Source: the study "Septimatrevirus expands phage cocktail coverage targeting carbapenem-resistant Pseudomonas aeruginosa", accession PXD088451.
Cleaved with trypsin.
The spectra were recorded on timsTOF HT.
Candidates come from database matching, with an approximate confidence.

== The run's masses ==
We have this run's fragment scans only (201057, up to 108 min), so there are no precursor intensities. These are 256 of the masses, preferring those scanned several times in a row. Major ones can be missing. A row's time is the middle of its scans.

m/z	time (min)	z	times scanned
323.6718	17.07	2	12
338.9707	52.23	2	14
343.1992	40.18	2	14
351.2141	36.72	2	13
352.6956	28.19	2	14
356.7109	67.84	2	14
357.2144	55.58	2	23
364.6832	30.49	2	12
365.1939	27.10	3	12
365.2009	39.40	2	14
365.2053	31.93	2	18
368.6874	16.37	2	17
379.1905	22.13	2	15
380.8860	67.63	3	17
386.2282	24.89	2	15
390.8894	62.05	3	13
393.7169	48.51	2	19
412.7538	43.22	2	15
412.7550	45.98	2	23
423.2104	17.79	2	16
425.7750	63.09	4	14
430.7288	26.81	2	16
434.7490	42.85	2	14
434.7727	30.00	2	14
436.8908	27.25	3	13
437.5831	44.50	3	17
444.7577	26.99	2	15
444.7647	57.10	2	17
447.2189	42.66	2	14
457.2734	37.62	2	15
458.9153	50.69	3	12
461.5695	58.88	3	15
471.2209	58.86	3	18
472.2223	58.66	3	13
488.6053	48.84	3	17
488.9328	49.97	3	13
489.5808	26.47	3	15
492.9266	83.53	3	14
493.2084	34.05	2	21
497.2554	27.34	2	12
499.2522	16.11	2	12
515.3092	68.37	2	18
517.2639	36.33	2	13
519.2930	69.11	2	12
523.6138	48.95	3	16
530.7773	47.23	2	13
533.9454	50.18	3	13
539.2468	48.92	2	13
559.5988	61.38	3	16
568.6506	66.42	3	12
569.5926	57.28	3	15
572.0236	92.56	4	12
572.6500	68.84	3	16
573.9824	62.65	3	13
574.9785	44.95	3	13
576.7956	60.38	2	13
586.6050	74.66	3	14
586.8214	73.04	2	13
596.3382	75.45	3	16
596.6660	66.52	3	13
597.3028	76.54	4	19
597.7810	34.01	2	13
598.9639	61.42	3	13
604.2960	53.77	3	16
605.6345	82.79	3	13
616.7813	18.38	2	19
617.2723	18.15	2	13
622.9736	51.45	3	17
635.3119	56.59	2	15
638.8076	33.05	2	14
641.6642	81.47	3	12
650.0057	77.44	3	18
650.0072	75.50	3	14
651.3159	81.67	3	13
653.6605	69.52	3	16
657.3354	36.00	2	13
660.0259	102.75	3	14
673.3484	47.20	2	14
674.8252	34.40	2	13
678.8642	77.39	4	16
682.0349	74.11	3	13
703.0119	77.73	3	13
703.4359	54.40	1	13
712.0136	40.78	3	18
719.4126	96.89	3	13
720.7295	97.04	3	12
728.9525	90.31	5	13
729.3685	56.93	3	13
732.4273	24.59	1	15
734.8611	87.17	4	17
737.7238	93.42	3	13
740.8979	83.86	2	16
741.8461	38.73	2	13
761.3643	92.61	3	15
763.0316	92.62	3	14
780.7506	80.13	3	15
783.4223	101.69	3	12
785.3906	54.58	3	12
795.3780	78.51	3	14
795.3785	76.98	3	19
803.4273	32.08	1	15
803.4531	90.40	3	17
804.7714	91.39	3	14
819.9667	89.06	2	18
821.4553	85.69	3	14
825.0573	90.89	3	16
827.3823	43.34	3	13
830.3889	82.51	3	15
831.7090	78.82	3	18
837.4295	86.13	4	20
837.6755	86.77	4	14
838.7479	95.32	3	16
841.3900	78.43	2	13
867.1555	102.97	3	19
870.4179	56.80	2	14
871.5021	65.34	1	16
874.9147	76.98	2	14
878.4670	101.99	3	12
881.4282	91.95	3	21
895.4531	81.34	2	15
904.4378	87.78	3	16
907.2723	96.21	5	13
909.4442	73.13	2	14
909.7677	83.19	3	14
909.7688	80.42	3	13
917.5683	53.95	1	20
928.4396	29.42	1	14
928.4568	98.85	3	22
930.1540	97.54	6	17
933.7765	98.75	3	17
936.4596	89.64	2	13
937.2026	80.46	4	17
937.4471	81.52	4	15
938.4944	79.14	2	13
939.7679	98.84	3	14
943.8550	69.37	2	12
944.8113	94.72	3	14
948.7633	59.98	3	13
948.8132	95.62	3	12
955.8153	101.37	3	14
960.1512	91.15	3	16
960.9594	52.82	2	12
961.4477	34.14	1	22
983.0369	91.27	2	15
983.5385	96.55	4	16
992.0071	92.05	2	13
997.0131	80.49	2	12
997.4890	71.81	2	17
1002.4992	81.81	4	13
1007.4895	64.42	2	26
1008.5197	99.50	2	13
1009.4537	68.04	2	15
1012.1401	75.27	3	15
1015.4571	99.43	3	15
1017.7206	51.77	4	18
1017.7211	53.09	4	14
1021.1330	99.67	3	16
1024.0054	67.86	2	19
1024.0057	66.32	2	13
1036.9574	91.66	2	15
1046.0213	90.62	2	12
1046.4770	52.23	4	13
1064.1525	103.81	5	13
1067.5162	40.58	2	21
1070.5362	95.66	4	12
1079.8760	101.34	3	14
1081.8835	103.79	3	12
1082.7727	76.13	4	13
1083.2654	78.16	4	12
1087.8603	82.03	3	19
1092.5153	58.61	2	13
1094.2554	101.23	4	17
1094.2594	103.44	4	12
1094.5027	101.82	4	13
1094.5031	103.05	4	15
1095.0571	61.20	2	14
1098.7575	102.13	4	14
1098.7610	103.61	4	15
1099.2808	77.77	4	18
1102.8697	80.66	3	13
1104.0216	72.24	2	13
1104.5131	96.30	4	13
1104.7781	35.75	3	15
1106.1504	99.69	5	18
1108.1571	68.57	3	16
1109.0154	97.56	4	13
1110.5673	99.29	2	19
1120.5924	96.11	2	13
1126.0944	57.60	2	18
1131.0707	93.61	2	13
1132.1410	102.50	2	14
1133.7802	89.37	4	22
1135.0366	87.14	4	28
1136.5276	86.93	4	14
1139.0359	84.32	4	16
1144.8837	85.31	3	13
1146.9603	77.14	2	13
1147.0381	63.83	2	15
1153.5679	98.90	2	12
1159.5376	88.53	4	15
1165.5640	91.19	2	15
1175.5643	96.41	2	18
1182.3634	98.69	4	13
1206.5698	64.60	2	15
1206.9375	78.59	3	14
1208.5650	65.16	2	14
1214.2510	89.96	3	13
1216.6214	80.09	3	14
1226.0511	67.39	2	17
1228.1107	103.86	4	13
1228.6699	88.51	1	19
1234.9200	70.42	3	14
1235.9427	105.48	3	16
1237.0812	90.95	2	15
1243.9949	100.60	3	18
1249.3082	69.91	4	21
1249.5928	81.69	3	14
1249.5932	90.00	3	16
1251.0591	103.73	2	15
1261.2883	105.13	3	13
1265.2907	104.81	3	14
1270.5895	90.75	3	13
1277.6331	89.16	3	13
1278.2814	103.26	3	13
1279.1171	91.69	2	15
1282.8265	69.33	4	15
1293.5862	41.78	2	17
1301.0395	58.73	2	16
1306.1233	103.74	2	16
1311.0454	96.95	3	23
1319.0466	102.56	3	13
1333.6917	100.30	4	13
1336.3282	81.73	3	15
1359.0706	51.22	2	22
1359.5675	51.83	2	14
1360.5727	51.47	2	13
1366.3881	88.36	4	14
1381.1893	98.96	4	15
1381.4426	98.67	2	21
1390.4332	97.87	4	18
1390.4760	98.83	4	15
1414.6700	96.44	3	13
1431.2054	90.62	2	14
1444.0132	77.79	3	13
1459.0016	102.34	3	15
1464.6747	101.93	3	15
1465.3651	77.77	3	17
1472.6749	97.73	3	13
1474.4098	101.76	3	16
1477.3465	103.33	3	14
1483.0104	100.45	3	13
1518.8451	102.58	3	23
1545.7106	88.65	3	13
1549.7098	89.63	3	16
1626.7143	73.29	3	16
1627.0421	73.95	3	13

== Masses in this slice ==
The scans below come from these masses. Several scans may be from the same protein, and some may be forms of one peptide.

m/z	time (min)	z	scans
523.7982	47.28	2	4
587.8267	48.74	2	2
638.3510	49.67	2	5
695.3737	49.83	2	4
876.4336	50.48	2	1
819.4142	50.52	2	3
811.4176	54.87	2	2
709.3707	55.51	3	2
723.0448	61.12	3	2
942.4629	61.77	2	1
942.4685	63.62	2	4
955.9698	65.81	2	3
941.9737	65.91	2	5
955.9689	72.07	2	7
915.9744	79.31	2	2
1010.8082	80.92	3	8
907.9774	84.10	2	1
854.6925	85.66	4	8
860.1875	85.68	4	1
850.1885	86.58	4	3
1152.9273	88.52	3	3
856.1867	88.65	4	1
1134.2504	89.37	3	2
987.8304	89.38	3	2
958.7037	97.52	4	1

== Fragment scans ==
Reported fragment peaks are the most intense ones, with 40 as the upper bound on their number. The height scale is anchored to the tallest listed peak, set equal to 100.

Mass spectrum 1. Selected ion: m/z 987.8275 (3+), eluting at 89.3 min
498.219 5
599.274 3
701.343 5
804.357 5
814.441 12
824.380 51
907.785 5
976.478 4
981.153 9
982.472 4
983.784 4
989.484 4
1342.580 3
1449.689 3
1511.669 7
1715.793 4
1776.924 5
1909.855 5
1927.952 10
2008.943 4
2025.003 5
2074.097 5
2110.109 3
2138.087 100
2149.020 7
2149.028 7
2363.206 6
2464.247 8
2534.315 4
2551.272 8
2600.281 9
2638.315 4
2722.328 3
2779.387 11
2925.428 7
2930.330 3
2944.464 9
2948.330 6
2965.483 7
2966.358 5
Potential peptides: {"M[+15.9949]ITPELIPSPFAAQGDKDPIPQTSSTGF": 0.80, "MITP[+15.9949]ELIPSPFAAQGDKDPIPQTSSTGF": 0.10}
The site of the modification is ambiguous.
Peak assignments under the best match:
2138.087  b20+
824.380  y8+
814.441  b7+
1927.952  b18+
2600.281  y25+
2464.247  b23+
2551.272  b24+
2363.206  b22+
2074.097  b20-CH4SO+
498.219  y5+
2025.003  b19+
982.472  y19++
2638.315  b25+
1449.689  y14+
2722.328  b26-NH3+
599.274  y6+

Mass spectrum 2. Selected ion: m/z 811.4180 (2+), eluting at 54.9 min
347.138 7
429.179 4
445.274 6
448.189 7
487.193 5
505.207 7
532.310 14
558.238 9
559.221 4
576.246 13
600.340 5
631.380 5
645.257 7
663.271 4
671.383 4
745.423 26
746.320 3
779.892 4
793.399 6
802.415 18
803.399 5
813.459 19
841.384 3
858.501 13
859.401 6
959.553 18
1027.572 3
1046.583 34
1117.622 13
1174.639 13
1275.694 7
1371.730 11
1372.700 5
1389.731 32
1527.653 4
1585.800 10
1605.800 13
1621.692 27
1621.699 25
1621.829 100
Potential peptides: {"TMNTGASTINVSGLGAK": 0.99}
Peak assignments:
1621.829  precursor+
1046.583  y11+
1389.731  y15+
745.423  y8+
959.553  y10+
802.415  precursor-H2O++
532.310  y6+
858.501  y9+
1174.639  y13+
1117.622  y12+
576.246  b6+
1371.730  y15-H2O+
558.238  b6-H2O+
1275.694  y14+
645.257  b7-H2O+
505.207  b5+
347.138  b3+
448.189  b4+
859.401  b9-H2O+
445.274  y5+
487.193  b5-H2O+
631.380  y7+
1372.700  y15-NH3+
559.221  b6-NH3+
663.271  b7+
746.320  b8-H2O+

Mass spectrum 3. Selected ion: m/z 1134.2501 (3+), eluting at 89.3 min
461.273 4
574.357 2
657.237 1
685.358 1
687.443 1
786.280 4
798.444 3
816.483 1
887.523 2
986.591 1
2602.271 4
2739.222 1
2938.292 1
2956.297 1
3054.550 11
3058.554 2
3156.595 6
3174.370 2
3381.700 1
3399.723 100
Potential peptides: {"MITPELIPSPFAAQGDKDPIPQTSSTGFANLR via the M+1 peak": 0.60}
Peak assignments:
3399.723  precursor+
3054.550  y29+
2602.271  y25+
798.444  b7+
685.358  b6+

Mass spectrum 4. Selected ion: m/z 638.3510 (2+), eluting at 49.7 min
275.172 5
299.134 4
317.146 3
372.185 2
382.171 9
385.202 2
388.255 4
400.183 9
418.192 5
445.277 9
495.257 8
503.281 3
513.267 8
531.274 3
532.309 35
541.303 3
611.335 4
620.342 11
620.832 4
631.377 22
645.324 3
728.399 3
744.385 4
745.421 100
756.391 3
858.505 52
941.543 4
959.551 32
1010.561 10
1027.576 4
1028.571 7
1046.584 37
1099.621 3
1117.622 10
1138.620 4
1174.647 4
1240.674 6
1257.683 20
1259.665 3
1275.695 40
Against scan 2, this peptide measures about 346.13 Da lighter. The peaks in common include that scan's y6+, y7+, y8+, y9+, y10+, y11+, y12+ and y13+. Moved by the same mass: that scan's b7+ to 317.146 (b4+ here).
Potential peptides: {"TGASTINVSGLGAK": 0.99}
Peak assignments:
745.421  y8+
858.505  y9+
1275.695  precursor+
1046.584  y11+
532.309  y6+
959.551  y10+
631.377  y7+
1117.622  y12+
400.183  b5-H2O+
445.277  y5+
513.267  b6-H2O+
1028.571  y11-H2O+
418.192  b5+
275.172  y3+
941.543  y10-H2O+
388.255  y4+
299.134  b4-H2O+
744.385  b8+
1174.647  y13+
317.146  b4+
531.274  b6+
503.281  a6+
728.399  y8-NH3+
645.324  b7+

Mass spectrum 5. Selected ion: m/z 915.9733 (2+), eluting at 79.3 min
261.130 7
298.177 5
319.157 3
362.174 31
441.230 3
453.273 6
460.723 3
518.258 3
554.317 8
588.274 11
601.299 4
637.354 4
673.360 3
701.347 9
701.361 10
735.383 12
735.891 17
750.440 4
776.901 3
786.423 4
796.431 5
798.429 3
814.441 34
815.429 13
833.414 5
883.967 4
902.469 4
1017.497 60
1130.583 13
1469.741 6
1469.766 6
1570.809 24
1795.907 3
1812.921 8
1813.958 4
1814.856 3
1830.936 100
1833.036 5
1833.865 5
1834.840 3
Potential peptides: {"M[+15.9949]ITPELIPSPFAAQGDK": 0.99}
Peak assignments:
1830.936  precursor+
1017.497  y10+
814.441  b7+
362.174  b3+
1570.809  y15+
735.891  y14++ M+1
1130.583  y11+
735.383  y14++
588.274  b5+
701.361  b6+
261.130  b2+
453.273  internal PELI
1469.766  y14+
796.431  b7-H2O+
298.177  b3-CH4SO+
833.414  y8+
637.354  b6-CH4SO+
883.967  precursor-CH4SO++
750.440  b7-CH4SO+
518.258  y5+
673.360  a6+
776.901  y15-H2O++
460.723  y9++
319.157  y3+

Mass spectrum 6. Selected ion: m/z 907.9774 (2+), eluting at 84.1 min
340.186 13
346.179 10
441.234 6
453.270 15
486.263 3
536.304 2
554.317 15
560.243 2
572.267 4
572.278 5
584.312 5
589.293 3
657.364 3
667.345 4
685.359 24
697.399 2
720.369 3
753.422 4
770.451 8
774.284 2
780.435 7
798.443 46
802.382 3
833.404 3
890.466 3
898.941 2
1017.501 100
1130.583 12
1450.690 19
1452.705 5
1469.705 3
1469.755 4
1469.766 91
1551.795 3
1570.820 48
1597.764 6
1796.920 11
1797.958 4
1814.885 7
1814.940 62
Against scan 5, the neutral mass is about 15.99 Da lighter. The peaks in common include that scan's y10+, y11+, y14+ and y15+. Moved by the same mass: scan 5's b3+ to 346.179, b5+ to 572.278, b6+ to 685.359, b7+ to 798.443.
Potential peptides: {"MITPELIPSPFAAQGDK": 0.90}
Peak assignments:
1017.501  y10+
1469.766  y14+
1814.940  precursor+
1570.820  y15+
798.443  b7+
685.359  b6+
453.270  internal PELI
340.186  internal PEL
1130.583  y11+
346.179  b3+
770.451  a7+
780.435  b7-H2O+
441.234  internal ITPE
572.278  b5+
667.345  b6-H2O+
572.267  y6-NH3+
657.364  a6+
589.293  y6+

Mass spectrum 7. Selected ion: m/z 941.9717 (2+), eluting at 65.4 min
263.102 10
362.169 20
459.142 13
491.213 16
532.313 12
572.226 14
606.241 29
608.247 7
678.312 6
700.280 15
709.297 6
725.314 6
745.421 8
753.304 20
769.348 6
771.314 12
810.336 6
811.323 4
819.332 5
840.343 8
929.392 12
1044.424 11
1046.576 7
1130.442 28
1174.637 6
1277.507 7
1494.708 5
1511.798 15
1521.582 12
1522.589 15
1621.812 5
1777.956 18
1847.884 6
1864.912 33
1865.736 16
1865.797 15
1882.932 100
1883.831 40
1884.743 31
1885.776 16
Compared with scan 2, this peptide measures about 261.11 Da heavier. Shared peaks include that scan's y6+, y8+, y11+ and y13+. Moved by the same mass: that scan's b3+ to 608.247 (b5+ here), b4+ to 709.297 (b6+ here).
Potential peptides: {"FNTMNTGASTINVSGLGAK": 0.90}
Peak assignments:
1882.932  precursor+
532.313  y6+
745.421  y8+
1046.576  y11+
608.247  b5+
709.297  b6+
1174.637  y13+
819.332  b8-H2O+
1621.812  y17+

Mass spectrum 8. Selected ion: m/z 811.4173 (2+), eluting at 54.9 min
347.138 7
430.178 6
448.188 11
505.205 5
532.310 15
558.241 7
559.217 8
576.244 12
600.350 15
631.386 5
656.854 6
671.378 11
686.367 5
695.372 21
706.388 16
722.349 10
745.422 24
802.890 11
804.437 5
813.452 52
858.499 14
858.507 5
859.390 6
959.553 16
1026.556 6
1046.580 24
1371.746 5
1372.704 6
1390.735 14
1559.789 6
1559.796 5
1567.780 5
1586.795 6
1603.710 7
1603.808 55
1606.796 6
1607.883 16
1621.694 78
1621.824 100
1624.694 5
The same precursor as scan 2 and at about the same time. The peaks in common include that scan's b5+, b6+, y6+, y7+, y8+, y9+, y10+ and y11+.
Potential peptides: {"TMNTGASTINVSGLGAK": 0.99}
Peak assignments:
1621.824  precursor+
1046.580  y11+
745.422  y8+
695.372  y15++
959.553  y10+
532.310  y6+
576.244  b6+
448.188  b4+
559.217  b6-NH3+
347.138  b3+
558.241  b6-H2O+
1372.704  y15-NH3+
859.390  b9-H2O+
430.178  b4-H2O+
631.386  y7+
858.507  y9+
505.205  b5+
686.367  y15-H2O++

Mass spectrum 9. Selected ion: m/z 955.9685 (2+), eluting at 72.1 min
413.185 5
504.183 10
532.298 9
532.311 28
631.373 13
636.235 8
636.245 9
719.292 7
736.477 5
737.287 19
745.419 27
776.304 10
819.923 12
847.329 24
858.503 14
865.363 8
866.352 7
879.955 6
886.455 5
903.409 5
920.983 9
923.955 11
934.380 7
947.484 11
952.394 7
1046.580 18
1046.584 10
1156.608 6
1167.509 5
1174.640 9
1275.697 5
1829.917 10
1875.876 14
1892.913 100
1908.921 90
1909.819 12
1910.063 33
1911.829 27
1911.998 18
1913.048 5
Potential peptides: {"[+27.9949]-FNTMNTGASTINVSGLGAK": 0.35}
Peak assignments:
532.311  y6+
745.419  y8+
847.329  b8-H2O+
737.287  b6+
858.503  y9+
631.373  y7+
1046.584  y11+
504.183  b4-H2O+
776.304  b7-H2O+
636.245  b5+
1174.640  y13+
865.363  b8+
719.292  b6-H2O+
934.380  b9-H2O+
952.394  b9+
1275.697  y14+

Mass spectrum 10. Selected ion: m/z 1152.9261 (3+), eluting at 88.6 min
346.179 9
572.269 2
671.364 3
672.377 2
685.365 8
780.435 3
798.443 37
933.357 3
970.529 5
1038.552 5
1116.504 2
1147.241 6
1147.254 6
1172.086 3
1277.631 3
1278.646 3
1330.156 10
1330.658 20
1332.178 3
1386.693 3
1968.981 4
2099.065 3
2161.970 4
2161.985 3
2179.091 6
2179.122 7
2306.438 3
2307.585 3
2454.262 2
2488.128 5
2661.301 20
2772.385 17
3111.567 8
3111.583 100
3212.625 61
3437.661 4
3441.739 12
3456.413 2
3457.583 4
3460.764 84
Potential peptides: {"MITPELIPSPFAAQGDK[+57.0215]DPIPQTSSTGFANLR": 0.30}
Peak assignments:
3212.625  y30+
798.443  b7+
1330.658  y25++ M+1
2661.301  b25-H2O+
2772.385  y26+
1330.156  y25++
346.179  b3+
3111.567  y29+
685.365  b6+
2179.122  b20+
1147.241  precursor-NH3+++
1968.981  b18+
1278.646  y12+
780.435  b7-H2O+
1386.693  y26++
572.269  b5+

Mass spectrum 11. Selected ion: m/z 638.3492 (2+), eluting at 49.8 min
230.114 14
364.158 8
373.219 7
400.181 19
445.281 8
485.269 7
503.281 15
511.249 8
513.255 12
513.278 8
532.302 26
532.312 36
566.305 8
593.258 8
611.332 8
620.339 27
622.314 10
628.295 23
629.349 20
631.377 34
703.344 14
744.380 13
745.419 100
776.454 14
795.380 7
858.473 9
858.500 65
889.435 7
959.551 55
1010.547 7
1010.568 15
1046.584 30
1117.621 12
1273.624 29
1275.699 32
Same precursor as scan 4 and at about the same time. Recurring here: scan 4's y5+, y6+, y7+, y8+, y9+, y10+, y11+ and y12+.
Potential peptides: {"TGASTINVSGLGAK": 0.99}
Peak assignments:
745.419  y8+
858.500  y9+
959.551  y10+
532.312  y6+
631.377  y7+
1046.584  y11+
628.295  b7-NH3+
629.349  precursor-H2O++
400.181  b5-H2O+
230.114  b3+
744.380  b8+
1117.621  y12+
445.281  y5+
373.219  y8++

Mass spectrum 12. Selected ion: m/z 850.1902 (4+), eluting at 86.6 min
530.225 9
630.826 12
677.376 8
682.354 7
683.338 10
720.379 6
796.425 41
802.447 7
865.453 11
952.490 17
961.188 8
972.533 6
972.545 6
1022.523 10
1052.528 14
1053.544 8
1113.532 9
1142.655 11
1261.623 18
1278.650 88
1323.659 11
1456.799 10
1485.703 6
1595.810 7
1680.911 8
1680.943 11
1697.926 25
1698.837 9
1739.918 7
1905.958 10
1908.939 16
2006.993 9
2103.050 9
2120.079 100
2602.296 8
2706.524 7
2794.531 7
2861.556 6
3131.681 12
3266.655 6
Potential peptides: {"M[+15.9949]IT[-18.0106]PELIPSPFAAQGDKDPIPQTSSTGFANLR": 0.25, "M[+15.9949]ITPE[-18.0106]LIPSPFAAQGDKDPIPQTSSTGFANLR": 0.10}
The site of the modification is ambiguous.
Peak assignments under the best match:
2120.079  b20+
1278.650  y12+
796.425  b7+
1261.623  y12-NH3+
952.490  y9+
630.826  y12-H2O++
865.453  y8+
683.338  b6+
2006.993  b19+
2103.050  y20+
2602.296  y25+
1053.544  y10+
677.376  y6+

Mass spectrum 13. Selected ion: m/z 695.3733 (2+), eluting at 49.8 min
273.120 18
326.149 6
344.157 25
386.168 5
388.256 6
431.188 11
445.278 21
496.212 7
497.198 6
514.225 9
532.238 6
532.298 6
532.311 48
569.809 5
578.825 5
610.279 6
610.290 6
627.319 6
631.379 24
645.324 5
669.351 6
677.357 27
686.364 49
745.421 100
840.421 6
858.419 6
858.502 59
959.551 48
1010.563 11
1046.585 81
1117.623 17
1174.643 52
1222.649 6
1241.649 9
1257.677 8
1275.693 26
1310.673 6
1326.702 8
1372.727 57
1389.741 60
Compared with scan 4, this peptide measures about 114.04 Da heavier. The peaks in common include scan 4's y6+, y7+, y8+, y9+, y10+, y11+, y12+ and y13+. Shifted by that mass: that scan's b4+ to 431.188 (b5+ here), b5+ to 532.238 (b6+ here), b6+ to 645.324 (b7+ here).
Potential peptides: {"NTGASTINVSGLGAK": 0.99}
Peak assignments:
745.421  y8+
1046.585  y11+
1389.741  precursor+
858.502  y9+
1174.643  y13+
686.364  precursor-H2O++
532.311  y6+
959.551  y10+
1275.693  y14+
344.157  b4+
631.379  y7+
445.278  y5+
273.120  b3+
1117.623  y12+
431.188  b5+
514.225  b6-H2O+
1257.677  y14-H2O+
840.421  b9-H2O+
532.238  b6+
326.149  b4-H2O+
388.256  y4+
578.825  y13-H2O++
645.324  b7+

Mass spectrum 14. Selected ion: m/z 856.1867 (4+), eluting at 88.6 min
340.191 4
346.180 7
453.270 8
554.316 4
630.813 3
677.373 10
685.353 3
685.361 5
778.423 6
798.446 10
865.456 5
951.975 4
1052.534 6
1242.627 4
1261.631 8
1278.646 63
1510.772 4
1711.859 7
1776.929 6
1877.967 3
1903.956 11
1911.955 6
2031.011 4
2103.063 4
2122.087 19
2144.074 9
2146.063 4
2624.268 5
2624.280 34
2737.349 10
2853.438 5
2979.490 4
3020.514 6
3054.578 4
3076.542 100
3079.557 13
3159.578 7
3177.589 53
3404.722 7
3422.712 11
Potential peptides: unknown

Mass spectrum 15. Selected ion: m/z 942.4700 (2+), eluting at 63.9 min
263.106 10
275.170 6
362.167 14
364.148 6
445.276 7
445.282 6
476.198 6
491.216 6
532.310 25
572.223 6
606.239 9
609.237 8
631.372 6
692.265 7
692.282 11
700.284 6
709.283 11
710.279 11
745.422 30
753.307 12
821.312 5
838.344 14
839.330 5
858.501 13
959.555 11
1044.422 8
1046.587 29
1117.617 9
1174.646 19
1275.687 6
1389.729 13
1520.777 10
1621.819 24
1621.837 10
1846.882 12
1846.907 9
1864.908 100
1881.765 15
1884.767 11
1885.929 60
Compared with scan 7, the neutral mass is about 1.00 Da heavier. Shared peaks include that scan's y6+, y8+, y11+, y13+ and y17+. Moved by the same mass: that scan's b5+ to 609.237, b6+ to 710.279.
Potential peptides: {"FN[+0.9840]TMNTGASTINVSGLGAK": 0.90}
Peak assignments:
745.422  y8+
1046.587  y11+
532.310  y6+
1621.819  y17+
1174.646  y13+
838.344  b8+
1389.729  y15+
858.501  y9+
710.279  b6+
959.555  y10+
263.106  b2+
1520.777  y16+
1117.617  y12+
609.237  b5+
692.265  b6-H2O+
445.276  y5+
364.148  b3+
631.372  y7+
275.170  y3+
1275.687  y14+
821.312  b8-NH3+

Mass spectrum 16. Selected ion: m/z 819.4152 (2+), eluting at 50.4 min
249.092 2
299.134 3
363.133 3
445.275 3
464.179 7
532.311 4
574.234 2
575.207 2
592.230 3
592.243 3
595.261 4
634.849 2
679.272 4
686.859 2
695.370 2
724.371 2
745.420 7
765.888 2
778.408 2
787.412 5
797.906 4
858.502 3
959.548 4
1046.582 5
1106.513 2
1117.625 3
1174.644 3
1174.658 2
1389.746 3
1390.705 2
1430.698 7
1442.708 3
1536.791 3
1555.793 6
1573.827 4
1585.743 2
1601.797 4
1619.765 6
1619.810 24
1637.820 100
Relative to scan 2, this peptide measures about 15.99 Da heavier. Shared peaks include scan 2's y6+, y8+, y9+, y10+, y11+, y12+, y13+ and y15+. Moved by the same mass: that scan's b3+ to 363.133, b4+ to 464.179, b6+ to 592.243, b7+ to 679.272.
Potential peptides: {"TM[+15.9949]NTGASTINVSGLGAK": 0.99}
Peak assignments:
1637.820  precursor+
745.420  y8+
464.179  b4+
1046.582  y11+
787.412  precursor-CH4SO++
959.548  y10+
679.272  b7+
532.311  y6+
363.133  b3+
592.243  b6+
1536.791  y16+
858.502  y9+
1389.746  y15+
1174.644  y13+
445.275  y5+
1117.625  y12+
299.134  b3-CH4SO+
249.092  b2+
1106.513  b11+
574.234  b6-H2O+
575.207  b6-NH3+
695.370  y15++
686.859  y15-NH3++

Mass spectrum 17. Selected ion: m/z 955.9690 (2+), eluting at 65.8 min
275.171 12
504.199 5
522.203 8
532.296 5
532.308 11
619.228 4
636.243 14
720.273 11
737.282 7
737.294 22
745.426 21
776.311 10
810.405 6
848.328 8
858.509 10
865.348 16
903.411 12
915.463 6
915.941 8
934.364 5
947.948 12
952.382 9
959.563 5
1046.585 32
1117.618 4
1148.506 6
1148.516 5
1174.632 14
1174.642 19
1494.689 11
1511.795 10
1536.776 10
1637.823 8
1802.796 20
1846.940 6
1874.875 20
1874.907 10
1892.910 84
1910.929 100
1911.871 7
Against scan 7, the neutral mass is about 27.99 Da heavier. Shared peaks include scan 7's y6+, y8+, y11+ and y13+. Shifted by that mass: scan 7's b5+ to 636.243, b6+ to 737.294.
Potential peptides: {"[+27.9949]-FNTMNTGASTINVSGLGAK": 0.70, "FNT[+27.9949]MNTGASTINVSGLGAK": 0.10}
The site of the modification is ambiguous.
Peak assignments under the best match:
1910.929  precursor+
1046.585  y11+
737.294  b6+
745.426  y8+
1174.642  y13+
865.348  b8+
636.243  b5+
275.171  y3+
532.308  y6+
720.273  b6-NH3+
776.311  b7-H2O+
858.509  y9+
952.382  b9+
848.328  b8-NH3+
522.203  b4+
1148.506  b11-H2O+
504.199  b4-H2O+
934.364  b9-H2O+
959.563  y10+
1117.618  y12+
619.228  b5-NH3+

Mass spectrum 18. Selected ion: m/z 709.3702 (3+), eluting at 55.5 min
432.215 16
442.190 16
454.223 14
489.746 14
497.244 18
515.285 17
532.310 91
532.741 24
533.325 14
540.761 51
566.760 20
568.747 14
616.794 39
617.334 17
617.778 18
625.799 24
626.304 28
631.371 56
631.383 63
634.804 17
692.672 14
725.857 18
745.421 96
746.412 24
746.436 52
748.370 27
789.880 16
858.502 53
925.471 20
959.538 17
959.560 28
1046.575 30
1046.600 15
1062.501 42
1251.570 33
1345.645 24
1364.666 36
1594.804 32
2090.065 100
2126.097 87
Compared with scan 16, this peptide measures about 488.27 Da heavier. Recurring here: scan 16's y6+, y8+, y9+, y10+ and y11+. Moved by the same mass: scan 16's b11+ to 1594.804 (b15+ here).
Potential peptides: {"VKFNTM[+15.9949]NTGASTINVSGLGAK": 0.90}
Peak assignments:
745.421  y8+
532.310  y6+
2126.097  precursor+
631.383  y7+
858.502  y9+
540.761  b10++
1062.501  b10-H2O+
1364.666  b13-NH3+
1251.570  b12-NH3+
1594.804  b15+
1046.575  y11+
959.560  y10+
626.304  b12-H2O++ M+1
748.370  b14++
625.799  b12-H2O++
515.285  y6-NH3+
634.804  b12++

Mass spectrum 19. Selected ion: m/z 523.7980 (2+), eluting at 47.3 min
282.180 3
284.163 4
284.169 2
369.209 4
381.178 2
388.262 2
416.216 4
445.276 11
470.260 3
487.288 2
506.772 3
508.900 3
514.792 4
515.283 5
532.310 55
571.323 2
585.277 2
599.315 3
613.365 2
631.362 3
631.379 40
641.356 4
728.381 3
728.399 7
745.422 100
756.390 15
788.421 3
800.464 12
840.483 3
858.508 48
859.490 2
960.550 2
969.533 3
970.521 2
Compared with scan 11, the neutral mass is about 229.10 Da lighter. Recurring here: scan 11's y5+, y6+, y7+, y8+ and y9+. Moved by the same mass: scan 11's b8+ to 515.283 (b5+ here).
Potential peptides: {"STINVSGLGAK": 0.99}
Peak assignments:
745.422  y8+
532.310  y6+
858.508  y9+
631.379  y7+
445.276  y5+
728.399  y8-NH3+
515.283  b5+
514.792  precursor-H2O++
416.216  b4+
284.163  b3-H2O+
613.365  y7-H2O+
487.288  a5+

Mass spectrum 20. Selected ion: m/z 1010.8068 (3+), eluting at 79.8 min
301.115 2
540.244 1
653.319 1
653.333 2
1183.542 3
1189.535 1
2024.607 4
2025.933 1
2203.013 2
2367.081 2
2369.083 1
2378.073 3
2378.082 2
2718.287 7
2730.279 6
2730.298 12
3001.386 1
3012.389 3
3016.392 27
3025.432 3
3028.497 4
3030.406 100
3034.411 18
Potential peptides: {"GGGEPAT[-18.0106]IYFDNSQTGWYLGMDKDGQLK": 0.35}
Peak assignments:
3030.406  precursor+
2730.279  y24+
1183.542  y20++
2203.013  y19+
301.115  b4+

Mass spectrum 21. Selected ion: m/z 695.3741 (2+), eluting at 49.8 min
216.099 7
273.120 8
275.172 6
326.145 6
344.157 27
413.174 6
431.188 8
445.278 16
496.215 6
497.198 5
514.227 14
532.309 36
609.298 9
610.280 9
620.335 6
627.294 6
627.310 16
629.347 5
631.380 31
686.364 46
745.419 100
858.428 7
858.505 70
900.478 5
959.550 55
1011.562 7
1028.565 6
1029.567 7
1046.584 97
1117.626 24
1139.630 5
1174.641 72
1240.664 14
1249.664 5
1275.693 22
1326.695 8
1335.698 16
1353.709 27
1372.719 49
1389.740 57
Same precursor as scan 13 and at about the same time. Shared peaks include that scan's y7+, y8+, y9+, y10+, y11+, y12+, y13+ and y14+.
Potential peptides: {"NTGASTINVSGLGAK": 0.99}
Peak assignments:
745.419  y8+
1046.584  y11+
1174.641  y13+
858.505  y9+
1389.740  precursor+
959.550  y10+
686.364  precursor-H2O++
532.309  y6+
631.380  y7+
344.157  b4+
1117.626  y12+
1275.693  y14+
627.310  b7-H2O+
445.278  y5+
514.227  b6-H2O+
273.120  b3+
431.188  b5+
216.099  b2+
858.428  b9+
1029.567  y11-NH3+
326.145  b4-H2O+
413.174  b5-H2O+
275.172  y3+
1028.565  y11-H2O+
629.347  y14-H2O++

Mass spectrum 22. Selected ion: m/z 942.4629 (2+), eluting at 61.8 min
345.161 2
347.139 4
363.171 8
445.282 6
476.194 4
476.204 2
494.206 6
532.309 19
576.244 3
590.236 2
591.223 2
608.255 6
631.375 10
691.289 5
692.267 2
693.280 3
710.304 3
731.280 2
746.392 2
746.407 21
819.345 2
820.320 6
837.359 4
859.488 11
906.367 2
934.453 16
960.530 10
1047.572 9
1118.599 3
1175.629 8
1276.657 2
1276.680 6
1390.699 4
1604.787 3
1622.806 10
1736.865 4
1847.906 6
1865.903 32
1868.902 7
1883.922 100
The same precursor as scan 15, but 2 min earlier. A modification may sit on another residue here, which would move the fragments between the two sites. Recurring here: that scan's y5+, y6+ and y7+.
Potential peptides: {"FNTMNTGASTIN[+0.9840]VSGLGAK": 0.99}
Peak assignments:
1883.922  precursor+
746.407  y8+
532.309  y6+
859.488  y9+
1622.806  y17+
960.530  y10+
631.375  y7+
1047.572  y11+
1175.629  y13+
363.171  b3+
445.282  y5+
608.255  b5+
820.320  b8-NH3+
494.206  b4+
1276.680  y14+
691.289  b6-H2O+
347.139  internal NTM
837.359  b8+
476.194  b4-H2O+
1736.865  y18+
1390.699  y15+
1118.599  y12+
1604.787  y17-H2O+
692.267  b6-NH3+
345.161  b3-H2O+
590.236  b5-H2O+
591.223  b5-NH3+
906.367  b9-H2O+
819.345  b8-H2O+

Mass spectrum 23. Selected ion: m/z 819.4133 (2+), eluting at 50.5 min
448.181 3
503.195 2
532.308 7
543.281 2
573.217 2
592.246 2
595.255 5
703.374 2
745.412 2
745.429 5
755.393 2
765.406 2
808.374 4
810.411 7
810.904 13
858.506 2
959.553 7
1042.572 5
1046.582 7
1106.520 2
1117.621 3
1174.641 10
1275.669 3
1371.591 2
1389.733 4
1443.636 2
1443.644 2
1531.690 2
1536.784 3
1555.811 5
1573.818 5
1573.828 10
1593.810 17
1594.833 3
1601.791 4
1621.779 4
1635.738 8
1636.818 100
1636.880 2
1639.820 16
Same precursor as scan 16 and at about the same time. Shared peaks include scan 16's y8+, y9+, y10+, y11+, y12+, y13+, y15+ and y16+.
Potential peptides: {"TM[+15.9949]NTGASTINVSGLGAK": 0.99}
Peak assignments:
810.904  precursor-NH3++
1174.641  y13+
810.411  precursor-H2O++
532.308  y6+
959.553  y10+
1046.582  y11+
1389.733  y15+
1117.621  y12+
1536.784  y16+
745.412  y8+
858.506  y9+
592.246  b6+
503.195  b5-H2O+
1106.520  b11+

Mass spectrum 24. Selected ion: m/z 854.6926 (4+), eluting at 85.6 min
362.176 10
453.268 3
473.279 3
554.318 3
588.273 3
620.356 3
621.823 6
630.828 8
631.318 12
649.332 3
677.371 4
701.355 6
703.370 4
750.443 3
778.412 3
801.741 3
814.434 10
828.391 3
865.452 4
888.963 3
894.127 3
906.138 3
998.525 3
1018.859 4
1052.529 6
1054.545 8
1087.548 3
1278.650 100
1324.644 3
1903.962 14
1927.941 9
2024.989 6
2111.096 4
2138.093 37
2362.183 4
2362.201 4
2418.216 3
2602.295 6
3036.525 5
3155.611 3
Against scan 5, this peptide measures about 1584.81 Da heavier. The peaks in common include that scan's b3+, b5+, b6+ and b7+. Shifted by that mass: that scan's y3+ to 1903.962 (y18+ here), y8+ to 2418.216 (y23+ here), y10+ to 2602.295 (y25+ here), y15+ to 3155.611 (y30+ here).
Potential peptides: {"M[+15.9949]ITPELIPSPFAAQGDKDPIPQTSSTGFANLR": 0.99}
Peak assignments:
1278.650  y12+
2138.093  b20+
1903.962  y18+
631.318  y12-NH3++
814.434  b7+
362.176  b3+
1927.941  b18+
630.828  y12-H2O++
701.355  b6+
2602.295  y25+
1052.529  y30+++
2024.989  b19+
3036.525  y29-H2O+
865.452  y8+
677.371  y6+
1018.859  y29+++
453.268  internal PELI
620.356  y5+
473.279  y4+
3155.611  y30+
2418.216  y23+
998.525  b9+
588.273  b5+
1087.548  y21++
750.443  b7-CH4SO+
778.412  y7+

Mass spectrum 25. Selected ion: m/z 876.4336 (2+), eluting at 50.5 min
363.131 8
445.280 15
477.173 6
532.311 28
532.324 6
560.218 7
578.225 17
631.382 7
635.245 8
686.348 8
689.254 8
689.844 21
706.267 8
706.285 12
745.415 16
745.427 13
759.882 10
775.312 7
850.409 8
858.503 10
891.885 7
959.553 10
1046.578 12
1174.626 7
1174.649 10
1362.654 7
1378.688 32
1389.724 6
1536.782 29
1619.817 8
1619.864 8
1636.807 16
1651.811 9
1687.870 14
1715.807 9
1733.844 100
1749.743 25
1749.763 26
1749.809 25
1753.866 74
Compared with scan 16, this peptide measures about 114.04 Da heavier. Recurring here: scan 16's y6+, y8+, y9+, y10+, y11+, y13+, y15+ and y16+. Shifted by that mass: that scan's b2+ to 363.131 (b3+ here), b3+ to 477.173 (b4+ here), b4+ to 578.225 (b5+ here), b6+ to 706.285 (b7+ here).
Potential peptides: {"NTM[+15.9949]NTGASTINVSGLGAK": 0.99}
Peak assignments:
1536.782  y16+
532.311  y6+
578.225  b5+
745.415  y8+
445.280  y5+
1046.578  y11+
706.285  b7+
1174.649  y13+
959.553  y10+
759.882  y16-H2O++
858.503  y9+
635.245  b6+
1619.817  y17-H2O+
689.254  b7-NH3+
363.131  b3+
631.382  y7+
775.312  b8-H2O+
560.218  b5-H2O+
1389.724  y15+
477.173  b4+

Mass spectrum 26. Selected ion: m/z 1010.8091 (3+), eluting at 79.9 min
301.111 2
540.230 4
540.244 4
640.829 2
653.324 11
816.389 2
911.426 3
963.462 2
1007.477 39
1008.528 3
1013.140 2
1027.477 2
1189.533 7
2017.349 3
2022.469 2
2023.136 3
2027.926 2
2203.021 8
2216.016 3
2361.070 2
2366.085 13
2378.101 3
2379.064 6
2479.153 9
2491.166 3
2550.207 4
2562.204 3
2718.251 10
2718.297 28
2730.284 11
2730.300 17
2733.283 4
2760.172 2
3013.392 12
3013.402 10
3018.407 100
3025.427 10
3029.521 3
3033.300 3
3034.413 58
Potential peptides: {"GGGEPAT[-18.0106]IYFDNSQTGWYLGMDKDGQLK": 0.35}
Peak assignments:
2366.085  y20+
2730.284  y24+
2479.153  y21+
2203.021  y19+
2562.204  y22+
301.111  b4+

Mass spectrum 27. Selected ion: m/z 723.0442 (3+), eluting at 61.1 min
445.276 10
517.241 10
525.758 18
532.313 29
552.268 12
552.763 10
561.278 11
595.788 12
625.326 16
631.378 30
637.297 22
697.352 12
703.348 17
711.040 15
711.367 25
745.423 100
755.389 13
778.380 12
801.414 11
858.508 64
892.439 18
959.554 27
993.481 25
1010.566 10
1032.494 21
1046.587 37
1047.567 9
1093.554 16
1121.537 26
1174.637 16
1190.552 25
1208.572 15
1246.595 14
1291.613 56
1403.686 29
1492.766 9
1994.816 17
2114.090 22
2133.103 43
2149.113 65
Relative to scan 18, the neutral mass is about 41.02 Da heavier. The peaks in common include that scan's y6+, y7+, y8+, y9+, y10+ and y11+. Shifted by that mass, divided by the ion's charge: scan 18's b10++ to 561.278.
Potential peptides: {"VK[+57.0215]FNTMNTGASTINVSGLGAK": 0.60, "VKFNTM[+57.0215]NTGASTINVSGLGAK": 0.05}
The site of the modification is ambiguous.
Peak assignments under the best match:
745.423  y8+
858.508  y9+
1291.613  b12-H2O+
1046.587  y11+
631.378  y7+
532.313  y6+
959.554  y10+
1121.537  b10+
993.481  b8+
1190.552  b11-H2O+
1032.494  b9-H2O+
892.439  b7+
525.758  b9++
703.348  b13-NH3++
1093.554  a10+
1174.637  y13+
1208.572  b11+
552.268  b10-H2O++
595.788  b11-H2O++
778.380  b6+
561.278  b10++
445.276  y5+
552.763  b10-NH3++
517.241  b9-NH3++

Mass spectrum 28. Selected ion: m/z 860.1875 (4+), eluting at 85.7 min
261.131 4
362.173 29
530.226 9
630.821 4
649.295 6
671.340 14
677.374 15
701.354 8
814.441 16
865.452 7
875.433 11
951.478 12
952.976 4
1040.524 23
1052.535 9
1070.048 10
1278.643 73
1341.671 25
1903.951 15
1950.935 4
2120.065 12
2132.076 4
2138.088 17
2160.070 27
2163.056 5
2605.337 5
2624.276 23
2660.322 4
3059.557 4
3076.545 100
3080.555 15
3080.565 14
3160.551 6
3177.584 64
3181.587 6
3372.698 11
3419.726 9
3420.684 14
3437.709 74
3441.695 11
Potential peptides: unidentified

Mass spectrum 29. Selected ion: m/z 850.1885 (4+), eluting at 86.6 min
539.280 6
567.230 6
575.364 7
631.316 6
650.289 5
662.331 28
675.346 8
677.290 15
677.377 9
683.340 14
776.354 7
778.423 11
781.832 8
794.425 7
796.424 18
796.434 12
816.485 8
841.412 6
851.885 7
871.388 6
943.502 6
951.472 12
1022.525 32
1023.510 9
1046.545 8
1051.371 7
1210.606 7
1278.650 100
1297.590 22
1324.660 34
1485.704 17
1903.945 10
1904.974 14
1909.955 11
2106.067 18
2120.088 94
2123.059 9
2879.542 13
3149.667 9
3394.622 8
Potential peptides: {"M[+15.9949]IT[-18.0106]PELIPSPFAAQGDKDPIPQTSSTGFANLR": 0.20, "M[+15.9949]ITPE[-18.0106]LIPSPFAAQGDKDPIPQTSSTGFANLR": 0.10}
The site of the modification is ambiguous.
Peak assignments under the best match:
1278.650  y12+
2120.088  b20+
796.424  b7+
683.340  b6+
778.423  y7+
1909.955  b18+
1903.945  y18+
677.377  y6+
1046.545  y30+++
943.502  y27+++
631.316  y12-NH3++

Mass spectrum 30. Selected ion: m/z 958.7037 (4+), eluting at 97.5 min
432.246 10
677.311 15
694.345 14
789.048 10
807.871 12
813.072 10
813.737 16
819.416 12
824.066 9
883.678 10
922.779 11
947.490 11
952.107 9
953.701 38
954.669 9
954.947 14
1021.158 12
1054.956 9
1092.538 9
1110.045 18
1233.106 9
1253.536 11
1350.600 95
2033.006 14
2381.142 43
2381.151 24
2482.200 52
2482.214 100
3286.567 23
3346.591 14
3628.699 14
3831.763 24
Potential peptides: {"WDWASTNVIFNNRPLFAGQYTPWDSGNFDP[+15.9949]ATK": 0.35}
Peak assignments:
1350.600  y12+
2482.200  b21+
2381.142  b20+
677.311  y6-NH3+
3628.699  y32-NH3+
694.345  y6+
2033.006  b17+
807.871  y14++
1253.536  y11+
432.246  y4+
1233.106  b21-NH3++

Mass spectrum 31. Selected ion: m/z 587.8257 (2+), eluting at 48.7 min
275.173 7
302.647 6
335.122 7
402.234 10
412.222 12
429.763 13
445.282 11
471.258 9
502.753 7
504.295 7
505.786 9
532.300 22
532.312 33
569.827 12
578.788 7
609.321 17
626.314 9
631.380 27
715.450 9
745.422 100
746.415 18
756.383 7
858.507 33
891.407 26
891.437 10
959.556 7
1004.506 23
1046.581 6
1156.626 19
Compared with scan 11, the neutral mass is about 101.05 Da lighter. Shared peaks include that scan's y5+, y6+, y7+, y8+, y9+, y10+ and y11+.
Potential peptides: {"GASTINVSGLGAK": 0.99}
Peak assignments:
745.422  y8+
858.507  y9+
532.312  y6+
631.380  y7+
429.763  y9++
412.222  b5-H2O+
445.282  y5+
626.314  b7-NH3+
959.556  y10+
275.173  y3+
1046.581  y11+

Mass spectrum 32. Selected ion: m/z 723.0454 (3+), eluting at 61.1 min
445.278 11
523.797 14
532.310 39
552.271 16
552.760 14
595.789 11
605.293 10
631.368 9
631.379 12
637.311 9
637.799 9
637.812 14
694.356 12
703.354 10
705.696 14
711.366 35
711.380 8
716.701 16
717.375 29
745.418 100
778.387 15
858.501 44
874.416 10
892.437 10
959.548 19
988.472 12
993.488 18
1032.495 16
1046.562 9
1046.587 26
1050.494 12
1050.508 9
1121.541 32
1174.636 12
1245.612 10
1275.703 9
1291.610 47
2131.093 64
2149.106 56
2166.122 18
Against scan 18, the neutral mass is about 41.03 Da heavier. Recurring here: that scan's y6+, y7+, y8+, y9+, y10+ and y11+.
Potential peptides: {"VK[+57.0215]FNTMNTGASTINVSGLGAK": 0.55, "[+57.0215]-VKFNTMNTGASTINVSGLGAK": 0.10, "VKFNTM[+57.0215]NTGASTINVSGLGAK": 0.05}
The site of the modification is ambiguous.
Peak assignments under the best match:
745.418  y8+
1291.610  b12-H2O+
858.501  y9+
532.310  y6+
1121.541  b10+
717.375  precursor-NH3+++
1046.587  y11+
959.548  y10+
993.488  b8+
1032.495  b9-H2O+
552.271  b10-H2O++
778.387  b6+
523.797  y11++
552.760  b10-NH3++
631.379  y7+
1174.636  y13+
595.789  b11-H2O++
445.278  y5+
703.354  b13-NH3++
892.437  b7+
874.416  b7-H2O+
1050.508  b9+
1275.703  y14+

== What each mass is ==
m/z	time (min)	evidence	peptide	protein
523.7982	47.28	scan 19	STINVSGLGAK	a variant or close relative of Tail fiber protein (A0AB39AI84)
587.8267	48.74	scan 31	GASTINVSGLGAK	a variant or close relative of Tail fiber protein (A0AB39AI84)
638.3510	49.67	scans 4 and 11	TGASTINVSGLGAK	a variant or close relative of Tail fiber protein (A0AB39AI84)
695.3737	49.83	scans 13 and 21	NTGASTINVSGLGAK	a variant or close relative of Tail fiber protein (A0AB39AI84)
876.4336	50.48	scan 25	NTM[+15.9949]NTGASTINVSGLGAK	a variant or close relative of Tail fiber protein (A0AB39AI84)
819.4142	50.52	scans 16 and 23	TM[+15.9949]NTGASTINVSGLGAK	a variant or close relative of Tail fiber protein (A0AB39AI84)
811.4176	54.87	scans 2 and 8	TMNTGASTINVSGLGAK	a variant or close relative of Tail fiber protein (A0AB39AI84)
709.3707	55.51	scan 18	VKFNTM[+15.9949]NTGASTINVSGLGAK	a variant or close relative of Tail fiber protein (A0AB39AI84)
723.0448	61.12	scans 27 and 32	VK[+57.0215]FNTMNTGASTINVSGLGAK (uncertain)	a variant or close relative of Tail fiber protein (A0AB39AI84), if the peptide is right
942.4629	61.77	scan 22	FNTMNTGASTIN[+0.9840]VSGLGAK	a variant or close relative of Tail fiber protein (A0AB39AI84)
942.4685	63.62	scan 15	FN[+0.9840]TMNTGASTINVSGLGAK	a variant or close relative of Tail fiber protein (A0AB39AI84)
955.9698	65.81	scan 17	[+27.9949]-FNTMNTGASTINVSGLGAK (uncertain)	a variant or close relative of Tail fiber protein (A0AB39AI84), if the peptide is right
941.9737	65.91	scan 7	FNTMNTGASTINVSGLGAK	a variant or close relative of Tail fiber protein (A0AB39AI84)
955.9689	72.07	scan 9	[+27.9949]-FNTMNTGASTINVSGLGAK (only a guess)	a variant or close relative of Tail fiber protein (A0AB39AI84), if the peptide is right
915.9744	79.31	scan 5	M[+15.9949]ITPELIPSPFAAQGDK	Tail fiber protein (A0AB39AI84)
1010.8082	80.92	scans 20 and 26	GGGEPAT[-18.0106]IYFDNSQTGWYLGMDKDGQLK (only a guess)	a variant or close relative of Tail fiber protein (A0AB39AI84), if the peptide is right
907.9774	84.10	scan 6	MITPELIPSPFAAQGDK	Tail fiber protein (A0AB39AI84)
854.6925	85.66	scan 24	M[+15.9949]ITPELIPSPFAAQGDKDPIPQTSSTGFANLR	Tail fiber protein (A0AB39AI84)
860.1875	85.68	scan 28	no label	-
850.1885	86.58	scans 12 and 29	M[+15.9949]IT[-18.0106]PELIPSPFAAQGDKDPIPQTSSTGFANLR (only a guess)	Tail fiber protein (A0AB39AI84), if the peptide is right
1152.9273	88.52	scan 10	MITPELIPSPFAAQGDK[+57.0215]DPIPQTSSTGFANLR (only a guess)	Tail fiber protein (A0AB39AI84), if the peptide is right
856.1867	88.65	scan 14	no label	-
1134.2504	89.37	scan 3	MITPELIPSPFAAQGDKDPIPQTSSTGFANLR via the M+1 peak (uncertain)	Tail fiber protein (A0AB39AI84), if the peptide is right
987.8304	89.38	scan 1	M[+15.9949]ITPELIPSPFAAQGDKDPIPQTSSTGF (site uncertain)	Tail fiber protein (A0AB39AI84)
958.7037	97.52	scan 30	WDWASTNVIFNNRPLFAGQYTPWDSGNFDP[+15.9949]ATK (only a guess)	a variant or close relative of Tail fiber protein (A0AB39AI84), if the peptide is right

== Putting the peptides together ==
- Scans 1, 2, 4, 5, 6, 7, 8, 11, 13, 15, 16, 18, 19, 21, 22, 23, 24, 25 and 31: 11 peptides of Tail fiber protein (A0AB39AI84, Pseudomonas phage Baskent_P2_ICU) or of its close relatives. Scans 3, 9, 10, 12, 17, 20, 26, 27, 29, 30 and 32 may belong here too.